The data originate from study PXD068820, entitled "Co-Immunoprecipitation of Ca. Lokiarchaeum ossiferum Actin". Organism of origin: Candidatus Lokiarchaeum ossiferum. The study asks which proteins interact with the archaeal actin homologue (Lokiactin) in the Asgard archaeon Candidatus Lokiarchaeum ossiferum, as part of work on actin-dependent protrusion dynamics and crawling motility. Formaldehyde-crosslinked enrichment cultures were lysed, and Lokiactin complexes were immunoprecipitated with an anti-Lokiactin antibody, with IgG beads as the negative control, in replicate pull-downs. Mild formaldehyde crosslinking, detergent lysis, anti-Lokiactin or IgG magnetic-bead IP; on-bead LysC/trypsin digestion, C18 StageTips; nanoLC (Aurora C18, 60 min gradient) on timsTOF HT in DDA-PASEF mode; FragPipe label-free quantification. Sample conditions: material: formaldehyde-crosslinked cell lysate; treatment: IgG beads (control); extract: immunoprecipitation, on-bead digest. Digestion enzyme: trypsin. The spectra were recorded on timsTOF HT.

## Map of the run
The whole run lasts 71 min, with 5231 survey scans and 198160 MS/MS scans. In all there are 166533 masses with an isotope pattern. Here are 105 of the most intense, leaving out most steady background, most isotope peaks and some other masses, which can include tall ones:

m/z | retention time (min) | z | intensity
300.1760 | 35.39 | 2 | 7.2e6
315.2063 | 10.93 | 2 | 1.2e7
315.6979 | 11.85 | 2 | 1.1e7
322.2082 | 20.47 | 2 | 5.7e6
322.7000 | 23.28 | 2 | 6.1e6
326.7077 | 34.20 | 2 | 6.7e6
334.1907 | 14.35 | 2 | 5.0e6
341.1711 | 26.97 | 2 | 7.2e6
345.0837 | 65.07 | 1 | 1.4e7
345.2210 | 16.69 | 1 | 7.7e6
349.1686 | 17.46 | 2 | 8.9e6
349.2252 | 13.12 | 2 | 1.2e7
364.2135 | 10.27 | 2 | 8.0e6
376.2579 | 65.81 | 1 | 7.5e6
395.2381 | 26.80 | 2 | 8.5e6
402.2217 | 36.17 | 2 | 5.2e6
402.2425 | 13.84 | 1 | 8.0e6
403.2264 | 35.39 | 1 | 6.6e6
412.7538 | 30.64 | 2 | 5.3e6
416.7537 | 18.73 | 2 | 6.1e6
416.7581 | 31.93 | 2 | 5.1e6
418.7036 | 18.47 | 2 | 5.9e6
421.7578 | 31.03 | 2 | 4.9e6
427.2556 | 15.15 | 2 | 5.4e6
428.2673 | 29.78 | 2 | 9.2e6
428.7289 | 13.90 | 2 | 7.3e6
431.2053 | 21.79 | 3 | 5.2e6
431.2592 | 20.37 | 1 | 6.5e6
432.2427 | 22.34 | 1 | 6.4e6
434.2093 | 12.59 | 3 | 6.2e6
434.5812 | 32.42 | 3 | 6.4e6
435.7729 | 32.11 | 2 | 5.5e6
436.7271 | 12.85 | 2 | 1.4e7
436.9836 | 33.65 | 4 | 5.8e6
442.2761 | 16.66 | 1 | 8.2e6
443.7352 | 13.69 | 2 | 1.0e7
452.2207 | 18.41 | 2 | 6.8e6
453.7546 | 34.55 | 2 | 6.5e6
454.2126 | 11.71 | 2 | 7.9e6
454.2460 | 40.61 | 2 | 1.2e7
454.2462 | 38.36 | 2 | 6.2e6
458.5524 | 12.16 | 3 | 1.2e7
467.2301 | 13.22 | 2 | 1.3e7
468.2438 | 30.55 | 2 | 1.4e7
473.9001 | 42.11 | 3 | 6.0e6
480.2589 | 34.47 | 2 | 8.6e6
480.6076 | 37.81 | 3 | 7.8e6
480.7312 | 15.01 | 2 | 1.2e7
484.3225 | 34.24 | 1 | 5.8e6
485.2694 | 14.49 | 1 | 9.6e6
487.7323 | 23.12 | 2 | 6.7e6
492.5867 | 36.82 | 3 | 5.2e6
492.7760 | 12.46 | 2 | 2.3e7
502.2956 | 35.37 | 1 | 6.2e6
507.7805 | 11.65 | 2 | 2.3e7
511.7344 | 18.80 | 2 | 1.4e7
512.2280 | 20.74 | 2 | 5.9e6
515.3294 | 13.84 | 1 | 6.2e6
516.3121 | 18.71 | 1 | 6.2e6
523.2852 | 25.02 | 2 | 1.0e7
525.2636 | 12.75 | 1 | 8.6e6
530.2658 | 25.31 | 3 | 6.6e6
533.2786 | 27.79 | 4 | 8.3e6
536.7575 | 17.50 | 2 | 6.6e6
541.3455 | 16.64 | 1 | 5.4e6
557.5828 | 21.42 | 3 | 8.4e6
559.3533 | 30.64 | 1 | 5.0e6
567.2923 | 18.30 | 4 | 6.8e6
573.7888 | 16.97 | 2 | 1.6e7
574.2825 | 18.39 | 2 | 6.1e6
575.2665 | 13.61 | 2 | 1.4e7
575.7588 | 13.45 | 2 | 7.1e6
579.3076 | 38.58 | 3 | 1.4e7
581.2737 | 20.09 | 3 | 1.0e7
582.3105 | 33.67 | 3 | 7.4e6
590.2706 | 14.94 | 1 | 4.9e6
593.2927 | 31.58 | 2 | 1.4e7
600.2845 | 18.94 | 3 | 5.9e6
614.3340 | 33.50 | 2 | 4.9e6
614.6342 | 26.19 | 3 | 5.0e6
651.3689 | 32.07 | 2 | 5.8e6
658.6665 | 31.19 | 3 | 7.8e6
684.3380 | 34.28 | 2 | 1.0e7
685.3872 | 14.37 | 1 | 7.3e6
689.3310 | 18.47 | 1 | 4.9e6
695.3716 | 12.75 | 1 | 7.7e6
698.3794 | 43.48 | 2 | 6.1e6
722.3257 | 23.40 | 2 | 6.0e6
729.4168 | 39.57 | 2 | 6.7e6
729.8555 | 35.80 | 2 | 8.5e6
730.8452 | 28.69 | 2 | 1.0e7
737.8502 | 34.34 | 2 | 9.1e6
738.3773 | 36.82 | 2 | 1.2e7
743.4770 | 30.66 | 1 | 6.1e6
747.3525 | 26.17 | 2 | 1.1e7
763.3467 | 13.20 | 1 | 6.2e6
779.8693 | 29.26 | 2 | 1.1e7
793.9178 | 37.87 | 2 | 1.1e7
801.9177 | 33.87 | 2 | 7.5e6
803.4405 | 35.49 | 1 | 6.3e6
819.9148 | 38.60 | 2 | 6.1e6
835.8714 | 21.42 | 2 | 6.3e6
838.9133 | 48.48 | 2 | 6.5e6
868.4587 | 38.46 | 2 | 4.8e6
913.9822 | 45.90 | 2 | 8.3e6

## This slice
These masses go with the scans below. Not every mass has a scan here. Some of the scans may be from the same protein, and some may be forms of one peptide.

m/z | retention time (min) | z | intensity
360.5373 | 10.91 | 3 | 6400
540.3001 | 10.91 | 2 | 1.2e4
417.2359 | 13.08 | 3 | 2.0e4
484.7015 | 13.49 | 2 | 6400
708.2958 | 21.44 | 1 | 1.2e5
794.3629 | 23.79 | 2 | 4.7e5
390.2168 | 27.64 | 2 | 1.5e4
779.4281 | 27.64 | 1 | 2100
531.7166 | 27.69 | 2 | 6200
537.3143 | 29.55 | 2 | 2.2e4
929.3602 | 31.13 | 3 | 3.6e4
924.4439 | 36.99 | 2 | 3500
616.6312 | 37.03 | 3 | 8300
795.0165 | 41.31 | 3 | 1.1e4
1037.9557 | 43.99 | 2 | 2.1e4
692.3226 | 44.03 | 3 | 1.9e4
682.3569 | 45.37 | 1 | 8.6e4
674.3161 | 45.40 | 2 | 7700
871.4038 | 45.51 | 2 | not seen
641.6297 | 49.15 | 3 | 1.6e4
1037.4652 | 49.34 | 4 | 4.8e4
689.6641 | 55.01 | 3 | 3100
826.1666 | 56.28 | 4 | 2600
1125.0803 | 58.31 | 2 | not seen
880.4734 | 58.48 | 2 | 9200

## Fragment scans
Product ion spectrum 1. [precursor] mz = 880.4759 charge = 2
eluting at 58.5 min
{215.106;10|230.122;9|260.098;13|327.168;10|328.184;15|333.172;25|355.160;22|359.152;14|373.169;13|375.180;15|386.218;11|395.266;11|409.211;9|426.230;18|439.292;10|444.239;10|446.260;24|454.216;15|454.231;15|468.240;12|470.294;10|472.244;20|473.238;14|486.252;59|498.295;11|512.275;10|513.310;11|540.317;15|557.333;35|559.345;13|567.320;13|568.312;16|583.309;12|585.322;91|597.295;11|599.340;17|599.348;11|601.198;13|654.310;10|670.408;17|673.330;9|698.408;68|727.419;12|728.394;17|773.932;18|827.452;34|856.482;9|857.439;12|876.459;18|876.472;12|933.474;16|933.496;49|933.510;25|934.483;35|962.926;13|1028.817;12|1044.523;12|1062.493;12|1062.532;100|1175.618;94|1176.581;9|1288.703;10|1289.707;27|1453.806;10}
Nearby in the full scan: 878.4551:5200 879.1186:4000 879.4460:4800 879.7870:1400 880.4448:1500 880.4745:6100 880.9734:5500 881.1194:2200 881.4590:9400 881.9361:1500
Peak identities:
333.172: y3
446.260: y4
559.345: y5
876.472: y8
933.496: y9
1062.532: y10
1175.618: y11
1288.703: y12
215.106: b2
359.152: b4
472.244: b5
585.322: b6
698.408: b7
827.452: b8
1044.523: y10-H2O
454.231: b5-H2O
567.320: b6-H2O
557.333: a6
What it could be:
* VDGSLILEGSETLLGEK | 0.99
Protein: CoB--CoM heterodisulfide reductase iron-sulfur subunit A (NEF87_002030, A0ABY6HQG4)

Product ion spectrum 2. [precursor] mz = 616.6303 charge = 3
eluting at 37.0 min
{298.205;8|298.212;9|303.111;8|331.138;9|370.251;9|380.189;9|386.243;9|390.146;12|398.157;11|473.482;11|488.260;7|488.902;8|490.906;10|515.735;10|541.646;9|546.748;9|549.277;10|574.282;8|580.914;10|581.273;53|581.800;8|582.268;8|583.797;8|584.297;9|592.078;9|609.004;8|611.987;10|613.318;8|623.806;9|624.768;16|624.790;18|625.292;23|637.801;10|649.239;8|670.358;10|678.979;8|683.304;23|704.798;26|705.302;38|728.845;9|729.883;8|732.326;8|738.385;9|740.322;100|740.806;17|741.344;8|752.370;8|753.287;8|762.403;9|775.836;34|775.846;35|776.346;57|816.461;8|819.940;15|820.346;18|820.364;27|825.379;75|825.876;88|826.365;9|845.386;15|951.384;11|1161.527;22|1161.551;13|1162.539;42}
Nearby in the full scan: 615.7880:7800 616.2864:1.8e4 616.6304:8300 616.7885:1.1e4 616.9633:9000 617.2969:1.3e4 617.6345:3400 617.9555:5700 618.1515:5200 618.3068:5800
Peak identities:
683.304: y5
820.364: y6
951.384: y7
1161.527: y9
581.273: y9^2
624.790: y10^2
704.798: y11^2
740.322: y12^2
775.836: y13^2
825.379: y14^2
298.212: b3
574.282: b11-H2O^2
303.111: internal AAC(+57.02)
390.146: internal AAC(+57.02)S
625.292: y10^2 M+1
705.302: y11^2 M+1
825.876: y14^2 M+1
What it could be:
* VVVAAC(+57.02)SPLMHEDTYR | 0.99
Protein: CoB--CoM heterodisulfide reductase iron-sulfur subunit A (NEF87_002030, A0ABY6HQG4)

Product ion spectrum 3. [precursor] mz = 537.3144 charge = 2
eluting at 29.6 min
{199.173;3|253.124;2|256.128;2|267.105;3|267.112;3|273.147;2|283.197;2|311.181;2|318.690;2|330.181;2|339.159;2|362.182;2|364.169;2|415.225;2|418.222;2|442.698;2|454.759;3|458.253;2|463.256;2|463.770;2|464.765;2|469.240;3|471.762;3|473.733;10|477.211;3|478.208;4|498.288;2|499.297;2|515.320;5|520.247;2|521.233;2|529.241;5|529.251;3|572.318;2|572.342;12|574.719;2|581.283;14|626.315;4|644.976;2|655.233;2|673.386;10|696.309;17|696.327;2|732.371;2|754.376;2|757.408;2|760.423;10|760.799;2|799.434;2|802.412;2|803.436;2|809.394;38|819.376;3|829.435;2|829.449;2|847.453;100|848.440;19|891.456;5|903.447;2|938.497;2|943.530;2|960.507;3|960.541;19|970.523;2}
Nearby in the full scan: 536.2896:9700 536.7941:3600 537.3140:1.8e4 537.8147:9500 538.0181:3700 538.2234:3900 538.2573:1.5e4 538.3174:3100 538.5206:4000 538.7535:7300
Peak identities:
515.320: y5
572.342: y6
673.386: y7
760.423: y8
847.453: y9
960.541: y10
757.408: b8
498.288: y5-NH3
829.435: y9-H2O
415.225: y9-H2O^2
471.762: y10-H2O^2
256.128: internal TGP
What it could be:
* ILSSTGPTLGK | 0.80
* LLSSTGPTLGK | 0.15
These differ only by I and L, which have the same mass.
Protein: CoB--CoM heterodisulfide reductase iron-sulfur subunit A (NEF87_002030, A0ABY6HQG4)

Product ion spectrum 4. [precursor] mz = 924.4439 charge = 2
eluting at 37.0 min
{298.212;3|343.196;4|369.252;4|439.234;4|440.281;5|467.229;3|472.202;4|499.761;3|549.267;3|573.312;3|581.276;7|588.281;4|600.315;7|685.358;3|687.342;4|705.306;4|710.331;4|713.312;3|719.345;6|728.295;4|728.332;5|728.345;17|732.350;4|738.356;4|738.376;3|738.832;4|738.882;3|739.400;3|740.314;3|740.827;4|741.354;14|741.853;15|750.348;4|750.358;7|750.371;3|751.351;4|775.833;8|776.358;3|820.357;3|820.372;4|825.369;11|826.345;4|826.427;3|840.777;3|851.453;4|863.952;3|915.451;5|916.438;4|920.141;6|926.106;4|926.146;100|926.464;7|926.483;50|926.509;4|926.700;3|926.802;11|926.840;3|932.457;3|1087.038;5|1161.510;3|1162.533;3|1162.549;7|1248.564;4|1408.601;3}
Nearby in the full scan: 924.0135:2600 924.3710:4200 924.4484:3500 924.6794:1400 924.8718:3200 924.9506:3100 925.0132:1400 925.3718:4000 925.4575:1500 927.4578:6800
The same neutral mass as scan 2, at another charge and at about the same time. Shared peaks include that scan's b3, y6, y9^2, y12^2, y13^2 and y14^2.
Peak identities:
439.234: y3
820.357: y6
581.276: y9^2
1248.564: y10
1408.601: y11
740.314: y12^2
775.833: y13^2
825.369: y14^2
298.212: b3
369.252: b4
440.281: b5
600.315: b6
687.342: b7
915.451: precursor-H2O^2
What it could be:
* VVVAAC(+57.02)SPLMHEDTYR | 0.99
Protein: CoB--CoM heterodisulfide reductase iron-sulfur subunit A (NEF87_002030, A0ABY6HQG4)

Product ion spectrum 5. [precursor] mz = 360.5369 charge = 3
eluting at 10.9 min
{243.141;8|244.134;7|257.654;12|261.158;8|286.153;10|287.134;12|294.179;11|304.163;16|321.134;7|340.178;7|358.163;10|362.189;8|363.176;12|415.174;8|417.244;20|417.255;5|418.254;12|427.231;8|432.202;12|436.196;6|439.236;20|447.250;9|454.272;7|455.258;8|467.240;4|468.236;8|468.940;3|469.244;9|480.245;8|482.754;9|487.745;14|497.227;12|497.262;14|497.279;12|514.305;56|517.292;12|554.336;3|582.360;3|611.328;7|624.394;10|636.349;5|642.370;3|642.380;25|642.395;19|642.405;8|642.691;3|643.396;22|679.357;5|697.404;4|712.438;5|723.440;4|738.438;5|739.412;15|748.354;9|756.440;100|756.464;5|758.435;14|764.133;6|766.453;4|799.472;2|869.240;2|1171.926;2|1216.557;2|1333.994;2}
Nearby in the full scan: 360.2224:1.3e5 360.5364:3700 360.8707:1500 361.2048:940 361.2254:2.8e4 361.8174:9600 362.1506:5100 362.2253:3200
Peak identities:
304.163: y2
417.244: y3
514.305: y4
257.654: y4^2
642.395: y5
756.440: y6
447.250: y7^2
286.153: y2-H2O
287.134: y2-NH3
497.279: y4-NH3
624.394: y5-H2O
738.438: y6-H2O
739.412: y6-NH3
758.435: b7-H2O
467.240: internal SHNK
What it could be:
* VSHNKPLER | 0.99
Protein: CoB--CoM heterodisulfide reductase iron-sulfur subunit A (NEF87_002030, A0ABY6HQG4)

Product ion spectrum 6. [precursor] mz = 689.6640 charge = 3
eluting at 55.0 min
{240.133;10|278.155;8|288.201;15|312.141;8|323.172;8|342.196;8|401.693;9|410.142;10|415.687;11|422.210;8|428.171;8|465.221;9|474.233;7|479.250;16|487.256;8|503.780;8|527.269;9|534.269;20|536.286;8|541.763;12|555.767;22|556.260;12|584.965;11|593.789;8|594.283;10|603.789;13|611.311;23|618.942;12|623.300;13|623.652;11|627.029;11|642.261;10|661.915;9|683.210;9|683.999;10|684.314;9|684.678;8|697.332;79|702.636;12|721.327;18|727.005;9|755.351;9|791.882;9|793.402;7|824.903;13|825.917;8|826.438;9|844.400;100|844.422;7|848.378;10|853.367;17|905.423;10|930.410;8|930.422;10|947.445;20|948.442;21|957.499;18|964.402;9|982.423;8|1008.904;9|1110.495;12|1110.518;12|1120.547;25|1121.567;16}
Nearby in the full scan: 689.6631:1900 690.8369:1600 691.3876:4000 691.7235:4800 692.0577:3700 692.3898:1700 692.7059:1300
Peak identities:
288.201: y2
534.269: y4
697.332: y5
844.400: y6
957.499: y7
479.250: y7^2
1120.547: y8
905.423: y14^2
848.378: b7
947.445: b8
474.233: b8^2
1110.518: b9
555.767: b9^2
240.133: b2-H2O
415.687: b7-H2O^2
930.422: b8-NH3
465.221: b8-H2O^2
603.789: b10-NH3^2
683.999: precursor-NH3^3
948.442: b8 M+1
What it could be:
* EKYPDSQVYIFYMDIR | 0.99
Protein: CoB--CoM heterodisulfide reductase iron-sulfur subunit A (NEF87_002030, A0ABY6HQG4)

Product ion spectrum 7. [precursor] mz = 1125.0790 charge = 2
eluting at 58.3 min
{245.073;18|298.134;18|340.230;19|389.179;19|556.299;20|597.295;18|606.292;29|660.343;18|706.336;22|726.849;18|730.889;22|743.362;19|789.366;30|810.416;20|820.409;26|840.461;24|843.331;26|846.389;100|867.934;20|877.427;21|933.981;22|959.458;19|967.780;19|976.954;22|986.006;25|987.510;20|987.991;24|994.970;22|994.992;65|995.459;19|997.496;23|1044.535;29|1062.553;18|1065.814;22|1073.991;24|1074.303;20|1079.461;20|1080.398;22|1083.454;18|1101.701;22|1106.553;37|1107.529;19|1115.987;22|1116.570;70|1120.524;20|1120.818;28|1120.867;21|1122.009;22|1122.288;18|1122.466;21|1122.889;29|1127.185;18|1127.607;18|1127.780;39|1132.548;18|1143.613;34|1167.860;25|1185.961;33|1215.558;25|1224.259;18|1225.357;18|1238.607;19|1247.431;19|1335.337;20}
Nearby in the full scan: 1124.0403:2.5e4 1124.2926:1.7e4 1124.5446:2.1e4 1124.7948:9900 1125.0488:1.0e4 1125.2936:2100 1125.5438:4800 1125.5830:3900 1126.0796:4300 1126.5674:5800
Peak identities:
789.366: y7
846.389: y8
959.458: y9
1106.553: y10
994.992: y19^2
987.510: b9
1044.535: b10
1143.613: b11
986.006: y19-H2O^2
1116.570: precursor-NH3^2
What it could be:
* LFPVDSLSQGVFIGGTC(+57.02)QAPR | 0.90
Protein: CoB--CoM heterodisulfide reductase iron-sulfur subunit A (NEF87_002030, A0ABY6HQG4)

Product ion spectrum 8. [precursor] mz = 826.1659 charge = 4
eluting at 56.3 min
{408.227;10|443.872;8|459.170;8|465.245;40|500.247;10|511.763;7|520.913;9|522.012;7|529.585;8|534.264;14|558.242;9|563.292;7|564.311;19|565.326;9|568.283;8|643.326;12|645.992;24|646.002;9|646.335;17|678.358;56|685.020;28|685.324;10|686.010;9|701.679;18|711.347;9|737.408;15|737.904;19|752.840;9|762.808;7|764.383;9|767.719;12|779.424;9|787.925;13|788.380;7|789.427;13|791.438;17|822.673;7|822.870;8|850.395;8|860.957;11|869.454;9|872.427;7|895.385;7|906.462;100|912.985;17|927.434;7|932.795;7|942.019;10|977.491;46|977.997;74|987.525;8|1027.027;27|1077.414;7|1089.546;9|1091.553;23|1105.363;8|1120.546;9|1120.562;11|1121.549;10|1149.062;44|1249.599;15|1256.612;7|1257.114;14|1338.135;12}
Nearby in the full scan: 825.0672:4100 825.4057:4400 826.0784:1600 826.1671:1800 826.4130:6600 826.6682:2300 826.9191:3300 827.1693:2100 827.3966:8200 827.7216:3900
Peak identities:
408.227: y3
465.245: y4
564.311: y5
678.358: y6
791.438: y7
1120.562: y10
1249.599: y11
906.462: b8
737.408: b13^2
787.925: b14^2
869.454: b15^2
912.985: b16^2
977.491: b17^2
1027.027: b18^2
685.020: b18^3
1091.553: b19^2
1149.062: b20^2
987.525: y9-H2O
779.424: b14-NH3^2
860.957: b15-NH3^2
459.170: internal EDVD
737.904: b13^2 M+1
977.997: b17^2 M+1
What it could be:
* MVEVGRHPNINLLTYSEVEDVDLNVGNFK | 0.99
Protein: CoB--CoM heterodisulfide reductase iron-sulfur subunit A (NEF87_002030, A0ABY6HQG4)

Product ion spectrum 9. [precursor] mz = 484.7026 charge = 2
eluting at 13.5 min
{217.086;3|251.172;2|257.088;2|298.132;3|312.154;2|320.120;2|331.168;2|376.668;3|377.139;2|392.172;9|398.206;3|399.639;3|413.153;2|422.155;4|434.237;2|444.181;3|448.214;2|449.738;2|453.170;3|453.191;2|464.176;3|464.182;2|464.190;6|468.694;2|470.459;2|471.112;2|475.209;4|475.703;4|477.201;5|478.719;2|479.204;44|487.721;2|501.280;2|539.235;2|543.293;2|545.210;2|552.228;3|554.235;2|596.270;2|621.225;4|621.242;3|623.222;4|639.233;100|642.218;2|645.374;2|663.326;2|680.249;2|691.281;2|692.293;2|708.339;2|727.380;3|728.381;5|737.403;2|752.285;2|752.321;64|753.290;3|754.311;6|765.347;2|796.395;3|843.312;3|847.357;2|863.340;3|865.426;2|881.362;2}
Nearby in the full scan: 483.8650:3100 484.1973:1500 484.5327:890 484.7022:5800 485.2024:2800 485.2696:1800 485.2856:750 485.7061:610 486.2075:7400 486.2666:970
Peak identities:
392.172: y3
479.204: y4
639.233: y5
320.120: y5^2
752.321: y6
376.668: y6^2
881.362: y7
217.086: b2
621.225: y5-H2O
863.340: y7-H2O
312.154: b3-H2O
475.703: precursor-H2O^2
What it could be:
* SEIC(+57.02)SGC(+57.02)R | 0.99
Protein: CoB--CoM heterodisulfide reductase iron-sulfur subunit A (NEF87_002030, A0ABY6HQG4)

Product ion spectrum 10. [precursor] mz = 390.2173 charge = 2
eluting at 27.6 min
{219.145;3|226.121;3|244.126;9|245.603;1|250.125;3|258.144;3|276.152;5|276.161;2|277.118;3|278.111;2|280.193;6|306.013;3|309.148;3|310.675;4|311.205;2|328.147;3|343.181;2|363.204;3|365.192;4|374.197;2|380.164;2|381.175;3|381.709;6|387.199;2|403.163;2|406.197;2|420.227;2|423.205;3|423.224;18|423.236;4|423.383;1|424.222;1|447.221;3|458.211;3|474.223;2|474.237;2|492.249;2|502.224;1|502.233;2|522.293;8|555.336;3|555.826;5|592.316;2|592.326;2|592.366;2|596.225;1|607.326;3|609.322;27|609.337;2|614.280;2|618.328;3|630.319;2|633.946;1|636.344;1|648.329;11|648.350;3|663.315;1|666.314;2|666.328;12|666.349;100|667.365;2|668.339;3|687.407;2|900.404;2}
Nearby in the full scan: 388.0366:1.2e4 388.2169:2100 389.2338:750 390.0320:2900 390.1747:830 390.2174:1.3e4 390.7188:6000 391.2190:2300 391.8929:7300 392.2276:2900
Peak identities:
276.152: y2
423.224: y3
522.293: y4
609.322: y5
666.349: y6
258.144: b3
406.197: y3-NH3
648.329: y6-H2O
381.709: precursor-NH3^2
277.118: internal FE
What it could be:
* IGSVFEK | 0.99
Protein: CoB--CoM heterodisulfide reductase iron-sulfur subunit A (NEF87_002030, A0ABY6HQG4)

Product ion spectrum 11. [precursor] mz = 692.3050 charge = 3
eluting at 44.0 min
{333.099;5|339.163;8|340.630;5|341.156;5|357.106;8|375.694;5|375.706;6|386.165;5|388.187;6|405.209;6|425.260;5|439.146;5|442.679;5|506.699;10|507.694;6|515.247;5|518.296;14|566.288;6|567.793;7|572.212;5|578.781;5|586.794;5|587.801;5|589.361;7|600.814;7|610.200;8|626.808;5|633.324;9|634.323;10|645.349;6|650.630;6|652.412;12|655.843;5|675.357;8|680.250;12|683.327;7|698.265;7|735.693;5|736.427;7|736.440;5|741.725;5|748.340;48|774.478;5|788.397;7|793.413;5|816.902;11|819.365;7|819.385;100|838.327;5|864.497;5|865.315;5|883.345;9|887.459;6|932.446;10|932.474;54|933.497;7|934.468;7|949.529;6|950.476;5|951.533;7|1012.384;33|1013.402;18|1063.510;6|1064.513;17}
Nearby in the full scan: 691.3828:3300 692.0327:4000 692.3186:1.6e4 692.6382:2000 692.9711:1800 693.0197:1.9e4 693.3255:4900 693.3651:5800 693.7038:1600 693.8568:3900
Peak identities:
405.209: y4
518.296: y5
633.324: y6
748.340: y7
819.385: y8
932.474: y9
1063.510: y10
439.146: b3
698.265: b6
883.345: b8
1012.384: b9
388.187: y4-NH3
680.250: b6-H2O
386.165: internal AGQE
What it could be:
* FMC(+57.02)STAGQEMIADDLNSGK | 0.99
Protein: CoB--CoM heterodisulfide reductase iron-sulfur subunit A (NEF87_002030, A0ABY6HQG4)

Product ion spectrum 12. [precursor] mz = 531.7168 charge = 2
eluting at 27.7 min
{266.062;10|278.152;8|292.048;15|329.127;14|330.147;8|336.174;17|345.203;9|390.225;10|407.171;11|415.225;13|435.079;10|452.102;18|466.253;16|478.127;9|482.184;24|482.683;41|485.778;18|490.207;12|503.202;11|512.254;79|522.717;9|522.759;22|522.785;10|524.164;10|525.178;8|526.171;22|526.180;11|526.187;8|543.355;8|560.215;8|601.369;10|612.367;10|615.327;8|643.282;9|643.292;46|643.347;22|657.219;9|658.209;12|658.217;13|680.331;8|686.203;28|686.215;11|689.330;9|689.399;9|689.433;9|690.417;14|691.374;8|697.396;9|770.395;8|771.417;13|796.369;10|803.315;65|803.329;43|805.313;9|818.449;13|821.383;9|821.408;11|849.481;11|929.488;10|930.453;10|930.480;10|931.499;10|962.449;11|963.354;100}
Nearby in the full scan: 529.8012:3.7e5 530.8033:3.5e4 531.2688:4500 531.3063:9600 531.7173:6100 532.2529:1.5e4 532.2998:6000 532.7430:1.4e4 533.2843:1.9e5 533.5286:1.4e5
Peak identities:
278.152: y2
512.254: y4
643.292: y5
803.329: y6
963.354: y7
482.184: y7^2
522.717: precursor-H2O^2
526.180: internal C(+57.02)MYA
What it could be:
* VC(+57.02)C(+57.02)MYAMK | 0.99
Protein: CoB--CoM heterodisulfide reductase iron-sulfur subunit A (NEF87_002030, A0ABY6HQG4)

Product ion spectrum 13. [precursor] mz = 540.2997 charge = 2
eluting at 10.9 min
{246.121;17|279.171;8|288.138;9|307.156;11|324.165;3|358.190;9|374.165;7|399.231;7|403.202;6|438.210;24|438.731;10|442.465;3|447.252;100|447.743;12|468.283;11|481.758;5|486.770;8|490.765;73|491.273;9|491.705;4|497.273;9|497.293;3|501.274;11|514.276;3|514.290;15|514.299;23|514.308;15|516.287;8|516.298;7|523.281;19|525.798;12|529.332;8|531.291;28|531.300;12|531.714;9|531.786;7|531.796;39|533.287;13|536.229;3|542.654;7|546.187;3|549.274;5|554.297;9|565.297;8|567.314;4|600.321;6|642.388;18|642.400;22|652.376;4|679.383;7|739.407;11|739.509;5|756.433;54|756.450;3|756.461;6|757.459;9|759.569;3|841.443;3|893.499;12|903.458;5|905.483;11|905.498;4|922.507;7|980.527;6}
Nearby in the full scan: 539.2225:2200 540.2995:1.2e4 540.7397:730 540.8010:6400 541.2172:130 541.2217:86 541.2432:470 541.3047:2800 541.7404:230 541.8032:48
The same neutral mass as scan 5, in a different charge state and at about the same time. The peaks in common include scan 5's y4, y5, y6 and y7^2.
Peak identities:
514.299: y4
642.388: y5
756.433: y6
893.499: y7
447.252: y7^2
980.527: y8
490.765: y8^2
324.165: b3
438.210: b4
905.483: b8
399.231: y3-H2O
497.273: y4-NH3
739.407: y6-NH3
438.731: y7-NH3^2
481.758: y8-H2O^2
549.274: b5-NH3
531.300: precursor-H2O^2
531.786: precursor-NH3^2
468.283: internal KPLE
What it could be:
* VSHNKPLER | 0.99
Protein: CoB--CoM heterodisulfide reductase iron-sulfur subunit A (NEF87_002030, A0ABY6HQG4)

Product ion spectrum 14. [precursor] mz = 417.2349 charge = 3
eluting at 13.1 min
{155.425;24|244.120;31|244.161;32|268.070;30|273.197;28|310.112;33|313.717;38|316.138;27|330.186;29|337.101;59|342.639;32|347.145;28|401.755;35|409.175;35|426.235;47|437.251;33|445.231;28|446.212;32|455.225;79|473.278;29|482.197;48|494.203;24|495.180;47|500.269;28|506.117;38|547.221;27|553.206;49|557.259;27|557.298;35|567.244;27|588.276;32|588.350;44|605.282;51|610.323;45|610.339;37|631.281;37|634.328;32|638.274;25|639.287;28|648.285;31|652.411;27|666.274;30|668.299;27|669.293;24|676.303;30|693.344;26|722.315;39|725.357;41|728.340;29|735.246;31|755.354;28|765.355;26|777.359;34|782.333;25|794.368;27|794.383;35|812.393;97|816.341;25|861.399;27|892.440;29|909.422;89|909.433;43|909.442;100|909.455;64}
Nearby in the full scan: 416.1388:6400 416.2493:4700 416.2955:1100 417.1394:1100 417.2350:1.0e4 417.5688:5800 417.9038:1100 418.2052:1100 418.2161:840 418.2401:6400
Peak identities:
244.161: y2
473.278: y4
610.323: y5
725.357: y6
812.393: y7
909.442: y8
455.225: y8^2
794.383: y7-H2O
446.212: y8-H2O^2
482.197: internal DHQT
What it could be:
* VIKPSDHQTPK | 0.99
Protein: CoB--CoM heterodisulfide reductase iron-sulfur subunit A (NEF87_002030, A0ABY6HQG4)

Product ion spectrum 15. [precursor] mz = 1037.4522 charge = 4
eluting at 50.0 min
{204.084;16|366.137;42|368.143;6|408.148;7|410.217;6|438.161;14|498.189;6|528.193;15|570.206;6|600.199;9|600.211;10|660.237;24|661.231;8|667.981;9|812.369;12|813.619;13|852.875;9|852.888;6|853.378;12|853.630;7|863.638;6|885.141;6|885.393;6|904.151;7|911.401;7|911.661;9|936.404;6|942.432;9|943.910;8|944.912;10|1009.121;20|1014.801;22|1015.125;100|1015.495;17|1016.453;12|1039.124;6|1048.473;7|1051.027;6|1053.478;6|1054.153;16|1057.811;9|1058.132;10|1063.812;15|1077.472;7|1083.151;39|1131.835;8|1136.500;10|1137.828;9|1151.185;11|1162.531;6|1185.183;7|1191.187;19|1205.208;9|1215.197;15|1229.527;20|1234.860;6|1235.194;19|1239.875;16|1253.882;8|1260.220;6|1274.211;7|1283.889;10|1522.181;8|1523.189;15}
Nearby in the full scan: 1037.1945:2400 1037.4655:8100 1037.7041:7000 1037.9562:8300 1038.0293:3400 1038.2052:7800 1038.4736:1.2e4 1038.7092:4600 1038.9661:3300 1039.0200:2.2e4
Peak identities: no assignments
What it could be: no peptide assigned

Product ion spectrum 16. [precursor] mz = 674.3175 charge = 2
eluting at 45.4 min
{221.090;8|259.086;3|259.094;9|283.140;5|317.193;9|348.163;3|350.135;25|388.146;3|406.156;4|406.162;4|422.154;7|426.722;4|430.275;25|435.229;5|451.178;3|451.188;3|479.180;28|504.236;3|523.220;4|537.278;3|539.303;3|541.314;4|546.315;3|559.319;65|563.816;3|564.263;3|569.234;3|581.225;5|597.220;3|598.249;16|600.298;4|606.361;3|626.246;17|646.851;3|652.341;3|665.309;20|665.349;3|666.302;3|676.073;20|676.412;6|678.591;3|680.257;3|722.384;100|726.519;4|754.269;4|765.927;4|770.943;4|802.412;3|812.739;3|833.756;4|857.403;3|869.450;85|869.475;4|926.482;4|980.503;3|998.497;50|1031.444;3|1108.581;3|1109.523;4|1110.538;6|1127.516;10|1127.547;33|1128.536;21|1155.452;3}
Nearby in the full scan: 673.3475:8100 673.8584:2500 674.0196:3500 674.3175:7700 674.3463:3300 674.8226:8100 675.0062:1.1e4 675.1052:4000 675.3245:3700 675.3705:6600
Peak identities:
317.193: y3
430.275: y4
559.319: y5
722.384: y6
869.450: y7
435.229: y7^2
998.497: y8
1127.547: y9
221.090: b2
350.135: b3
479.180: b4
626.246: b5
1031.444: b8
541.314: y5-H2O
426.722: y7-NH3^2
1109.523: y9-H2O
598.249: a5
665.309: precursor-H2O^2
259.094: internal EE
406.162: internal EEF
422.154: internal YEE
What it could be:
* GYEEFYEIAAR | 0.99
Protein: CoB--CoM heterodisulfide reductase iron-sulfur subunit A (NEF87_002030, A0ABY6HQG4)

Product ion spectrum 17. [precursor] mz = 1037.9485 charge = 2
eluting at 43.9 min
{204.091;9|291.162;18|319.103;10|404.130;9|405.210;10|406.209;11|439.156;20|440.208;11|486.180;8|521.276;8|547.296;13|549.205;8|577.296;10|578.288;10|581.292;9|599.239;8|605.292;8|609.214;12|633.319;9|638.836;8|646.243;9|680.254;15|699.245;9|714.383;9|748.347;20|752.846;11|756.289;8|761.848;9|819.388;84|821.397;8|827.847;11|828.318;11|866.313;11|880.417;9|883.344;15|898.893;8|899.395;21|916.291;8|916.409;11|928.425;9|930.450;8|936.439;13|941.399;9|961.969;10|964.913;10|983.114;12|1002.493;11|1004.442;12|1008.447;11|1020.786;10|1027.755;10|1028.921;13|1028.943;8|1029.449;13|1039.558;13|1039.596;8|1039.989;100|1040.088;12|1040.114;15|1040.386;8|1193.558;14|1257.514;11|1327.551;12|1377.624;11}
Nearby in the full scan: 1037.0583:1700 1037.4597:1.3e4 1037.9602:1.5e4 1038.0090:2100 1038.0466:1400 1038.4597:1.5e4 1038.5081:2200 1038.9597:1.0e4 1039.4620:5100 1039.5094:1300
Same neutral mass as scan 11, at another charge and at about the same time. The peaks in common include that scan's b8, y4, y6, y7 and y8.
Peak identities:
291.162: y3
405.210: y4
633.319: y6
748.347: y7
819.388: y8
1377.624: y13
898.893: y17^2
883.344: b8
1327.551: b12
609.214: b5-H2O
680.254: b6-H2O
866.313: b8-NH3
1028.943: precursor-H2O^2
1029.449: precursor-H2O^2 M+1
What it could be:
* FMC(+57.02)STAGQEMIADDLNSGK | 0.90
Protein: CoB--CoM heterodisulfide reductase iron-sulfur subunit A (NEF87_002030, A0ABY6HQG4)

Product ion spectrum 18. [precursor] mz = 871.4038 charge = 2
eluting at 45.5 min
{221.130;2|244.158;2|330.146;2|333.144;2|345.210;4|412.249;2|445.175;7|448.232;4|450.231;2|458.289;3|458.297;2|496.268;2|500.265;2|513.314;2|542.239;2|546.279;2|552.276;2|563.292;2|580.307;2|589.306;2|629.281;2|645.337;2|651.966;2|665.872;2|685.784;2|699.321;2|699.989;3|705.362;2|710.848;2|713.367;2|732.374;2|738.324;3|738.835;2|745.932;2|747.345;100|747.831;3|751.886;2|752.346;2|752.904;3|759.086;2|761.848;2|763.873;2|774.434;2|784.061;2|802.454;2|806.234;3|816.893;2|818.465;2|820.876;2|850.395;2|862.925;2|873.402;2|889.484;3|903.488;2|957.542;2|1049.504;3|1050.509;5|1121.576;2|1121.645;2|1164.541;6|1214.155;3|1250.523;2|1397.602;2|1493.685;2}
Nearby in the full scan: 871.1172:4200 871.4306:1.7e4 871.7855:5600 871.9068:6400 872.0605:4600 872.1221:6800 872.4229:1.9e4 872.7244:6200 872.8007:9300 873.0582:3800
Peak identities:
345.210: y3
458.297: y4
802.454: y7
889.484: y8
1049.504: y9
1164.541: y10
1493.685: y13
747.345: y13^2
820.876: y14^2
1397.602: b12
738.835: y13-NH3^2
221.130: a2
330.146: internal PTM
445.175: internal PTMD
What it could be:
* TFPTMDC(+57.02)SAC(+57.02)IITPK | 0.80
* TFPTMDC(+57.02)SAC(+57.02)ILTPK | 0.15
These differ only by I and L, which have the same mass.
Protein: CoB--CoM heterodisulfide reductase iron-sulfur subunit A (NEF87_002030, A0ABY6HQG4)

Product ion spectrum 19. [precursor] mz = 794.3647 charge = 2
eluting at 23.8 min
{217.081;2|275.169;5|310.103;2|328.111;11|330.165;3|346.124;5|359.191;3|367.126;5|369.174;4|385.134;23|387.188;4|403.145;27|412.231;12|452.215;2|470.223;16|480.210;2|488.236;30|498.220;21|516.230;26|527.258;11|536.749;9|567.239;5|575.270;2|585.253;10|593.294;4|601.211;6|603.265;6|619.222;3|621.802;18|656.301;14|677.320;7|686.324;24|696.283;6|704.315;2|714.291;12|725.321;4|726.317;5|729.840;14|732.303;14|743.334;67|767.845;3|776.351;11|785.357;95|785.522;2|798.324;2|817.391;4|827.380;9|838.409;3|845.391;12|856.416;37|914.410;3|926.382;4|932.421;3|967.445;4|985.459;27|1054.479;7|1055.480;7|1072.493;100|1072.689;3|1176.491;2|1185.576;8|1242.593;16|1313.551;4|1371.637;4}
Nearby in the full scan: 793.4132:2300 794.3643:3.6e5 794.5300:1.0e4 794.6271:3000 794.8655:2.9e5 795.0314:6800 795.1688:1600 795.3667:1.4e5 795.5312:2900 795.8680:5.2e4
Peak identities: no assignments
What it could be: none found

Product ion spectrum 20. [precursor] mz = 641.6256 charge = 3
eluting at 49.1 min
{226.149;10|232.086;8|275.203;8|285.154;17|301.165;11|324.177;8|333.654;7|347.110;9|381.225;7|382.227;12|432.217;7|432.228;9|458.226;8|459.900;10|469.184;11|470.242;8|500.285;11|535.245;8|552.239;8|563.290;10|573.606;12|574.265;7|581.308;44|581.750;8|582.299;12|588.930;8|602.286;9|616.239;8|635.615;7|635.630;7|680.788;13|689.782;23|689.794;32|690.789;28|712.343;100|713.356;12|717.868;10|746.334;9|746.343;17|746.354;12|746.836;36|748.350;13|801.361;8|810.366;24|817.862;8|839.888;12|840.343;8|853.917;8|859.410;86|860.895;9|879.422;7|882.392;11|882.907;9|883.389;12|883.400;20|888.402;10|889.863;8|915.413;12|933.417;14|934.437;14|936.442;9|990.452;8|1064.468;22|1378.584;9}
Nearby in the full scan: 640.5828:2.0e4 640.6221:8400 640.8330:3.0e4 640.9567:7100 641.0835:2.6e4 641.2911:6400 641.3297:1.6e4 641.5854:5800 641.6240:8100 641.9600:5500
Peak identities:
381.225: y3
581.308: y5
712.343: y6
859.410: y7
990.452: y8
581.750: y10^2
1378.584: y12
689.794: y12^2
746.334: y13^2
810.366: y14^2
888.402: y16^2
432.228: b4
933.417: b9
1064.468: b10
563.290: y5-H2O
680.788: y12-H2O^2
801.361: y14-H2O^2
915.413: b9-H2O
635.630: precursor-H2O^3
285.154: internal GVQ
458.226: internal QLTD
469.184: internal MEAH
What it could be:
* FGVQLTDDGMFMEAHPK | 0.99
Protein: CoB--CoM heterodisulfide reductase iron-sulfur subunit A (NEF87_002030, A0ABY6HQG4)

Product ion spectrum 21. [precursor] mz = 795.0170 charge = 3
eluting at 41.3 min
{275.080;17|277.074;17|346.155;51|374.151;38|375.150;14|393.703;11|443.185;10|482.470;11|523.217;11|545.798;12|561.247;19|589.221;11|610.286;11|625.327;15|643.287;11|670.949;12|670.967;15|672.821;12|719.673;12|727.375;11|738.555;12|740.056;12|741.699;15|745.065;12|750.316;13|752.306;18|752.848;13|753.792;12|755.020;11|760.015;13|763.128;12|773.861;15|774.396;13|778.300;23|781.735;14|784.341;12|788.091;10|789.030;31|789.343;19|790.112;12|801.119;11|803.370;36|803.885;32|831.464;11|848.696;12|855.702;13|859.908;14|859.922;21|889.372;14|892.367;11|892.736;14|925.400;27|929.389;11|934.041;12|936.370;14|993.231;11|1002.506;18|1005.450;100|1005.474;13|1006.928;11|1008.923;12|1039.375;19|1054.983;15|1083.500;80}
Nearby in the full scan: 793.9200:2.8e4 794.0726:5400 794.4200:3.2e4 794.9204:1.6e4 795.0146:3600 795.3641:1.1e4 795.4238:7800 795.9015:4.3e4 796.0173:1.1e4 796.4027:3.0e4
Peak identities:
774.396: y6
1002.506: y8
672.821: y12^2
752.848: y13^2
803.370: y14^2
859.908: y15^2
1005.450: y17^2
1054.983: y18^2
1083.500: y19^2
275.080: b3
374.151: b4
778.300: b7
1039.375: b9
346.155: a4
789.343: precursor-NH3^3
What it could be:
* GC(+57.02)GVC(+57.02)MITC(+57.02)PSSAIDQNHFTK | 0.90
Protein: CoB--CoM heterodisulfide reductase iron-sulfur subunit A (NEF87_002030, A0ABY6HQG4)

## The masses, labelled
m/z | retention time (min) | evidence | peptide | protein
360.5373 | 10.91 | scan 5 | VSHNKPLER | CoB--CoM heterodisulfide reductase iron-sulfur subunit A (A0ABY6HQG4)
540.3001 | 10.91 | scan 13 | VSHNKPLER | CoB--CoM heterodisulfide reductase iron-sulfur subunit A (A0ABY6HQG4)
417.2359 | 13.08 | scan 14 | VIKPSDHQTPK | CoB--CoM heterodisulfide reductase iron-sulfur subunit A (A0ABY6HQG4)
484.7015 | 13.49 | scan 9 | SEIC(+57.02)SGC(+57.02)R | CoB--CoM heterodisulfide reductase iron-sulfur subunit A (A0ABY6HQG4)
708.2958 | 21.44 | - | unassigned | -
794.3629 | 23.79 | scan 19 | unassigned | -
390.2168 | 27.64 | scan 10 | IGSVFEK | CoB--CoM heterodisulfide reductase iron-sulfur subunit A (A0ABY6HQG4)
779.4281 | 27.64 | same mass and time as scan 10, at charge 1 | IGSVFEK | CoB--CoM heterodisulfide reductase iron-sulfur subunit A (A0ABY6HQG4)
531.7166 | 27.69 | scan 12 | VC(+57.02)C(+57.02)MYAMK | CoB--CoM heterodisulfide reductase iron-sulfur subunit A (A0ABY6HQG4)
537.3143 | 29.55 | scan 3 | ILSSTGPTLGK (I or L uncertain) | CoB--CoM heterodisulfide reductase iron-sulfur subunit A (A0ABY6HQG4)
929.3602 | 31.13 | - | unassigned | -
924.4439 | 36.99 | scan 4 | VVVAAC(+57.02)SPLMHEDTYR | CoB--CoM heterodisulfide reductase iron-sulfur subunit A (A0ABY6HQG4)
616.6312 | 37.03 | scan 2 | VVVAAC(+57.02)SPLMHEDTYR | CoB--CoM heterodisulfide reductase iron-sulfur subunit A (A0ABY6HQG4)
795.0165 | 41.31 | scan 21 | GC(+57.02)GVC(+57.02)MITC(+57.02)PSSAIDQNHFTK | CoB--CoM heterodisulfide reductase iron-sulfur subunit A (A0ABY6HQG4)
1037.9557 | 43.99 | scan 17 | FMC(+57.02)STAGQEMIADDLNSGK | CoB--CoM heterodisulfide reductase iron-sulfur subunit A (A0ABY6HQG4)
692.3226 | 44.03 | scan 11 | FMC(+57.02)STAGQEMIADDLNSGK | CoB--CoM heterodisulfide reductase iron-sulfur subunit A (A0ABY6HQG4)
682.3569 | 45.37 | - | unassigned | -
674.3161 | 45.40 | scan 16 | GYEEFYEIAAR | CoB--CoM heterodisulfide reductase iron-sulfur subunit A (A0ABY6HQG4)
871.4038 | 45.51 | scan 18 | TFPTMDC(+57.02)SAC(+57.02)IITPK (I or L uncertain) | CoB--CoM heterodisulfide reductase iron-sulfur subunit A (A0ABY6HQG4)
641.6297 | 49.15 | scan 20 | FGVQLTDDGMFMEAHPK | CoB--CoM heterodisulfide reductase iron-sulfur subunit A (A0ABY6HQG4)
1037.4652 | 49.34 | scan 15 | unassigned | -
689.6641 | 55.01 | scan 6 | EKYPDSQVYIFYMDIR | CoB--CoM heterodisulfide reductase iron-sulfur subunit A (A0ABY6HQG4)
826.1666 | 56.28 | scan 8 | MVEVGRHPNINLLTYSEVEDVDLNVGNFK | CoB--CoM heterodisulfide reductase iron-sulfur subunit A (A0ABY6HQG4)
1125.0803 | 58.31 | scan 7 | LFPVDSLSQGVFIGGTC(+57.02)QAPR | CoB--CoM heterodisulfide reductase iron-sulfur subunit A (A0ABY6HQG4)
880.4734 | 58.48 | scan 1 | VDGSLILEGSETLLGEK | CoB--CoM heterodisulfide reductase iron-sulfur subunit A (A0ABY6HQG4)

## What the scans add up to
- Scans 1, 2, 3, 4, 5, 6, 7, 8, 9, 10, 11, 12, 13, 14, 16, 17, 18, 20 and 21: 16 peptides of CoB--CoM heterodisulfide reductase iron-sulfur subunit A (NEF87_002030, A0ABY6HQG4). These scans cover residues 47-65, 69-84, 132-140, 190-233, 360-381, 405-412, 419-434, 439-449, 460-483, 510-547, 583-590 and 619-639 of its 661 residues.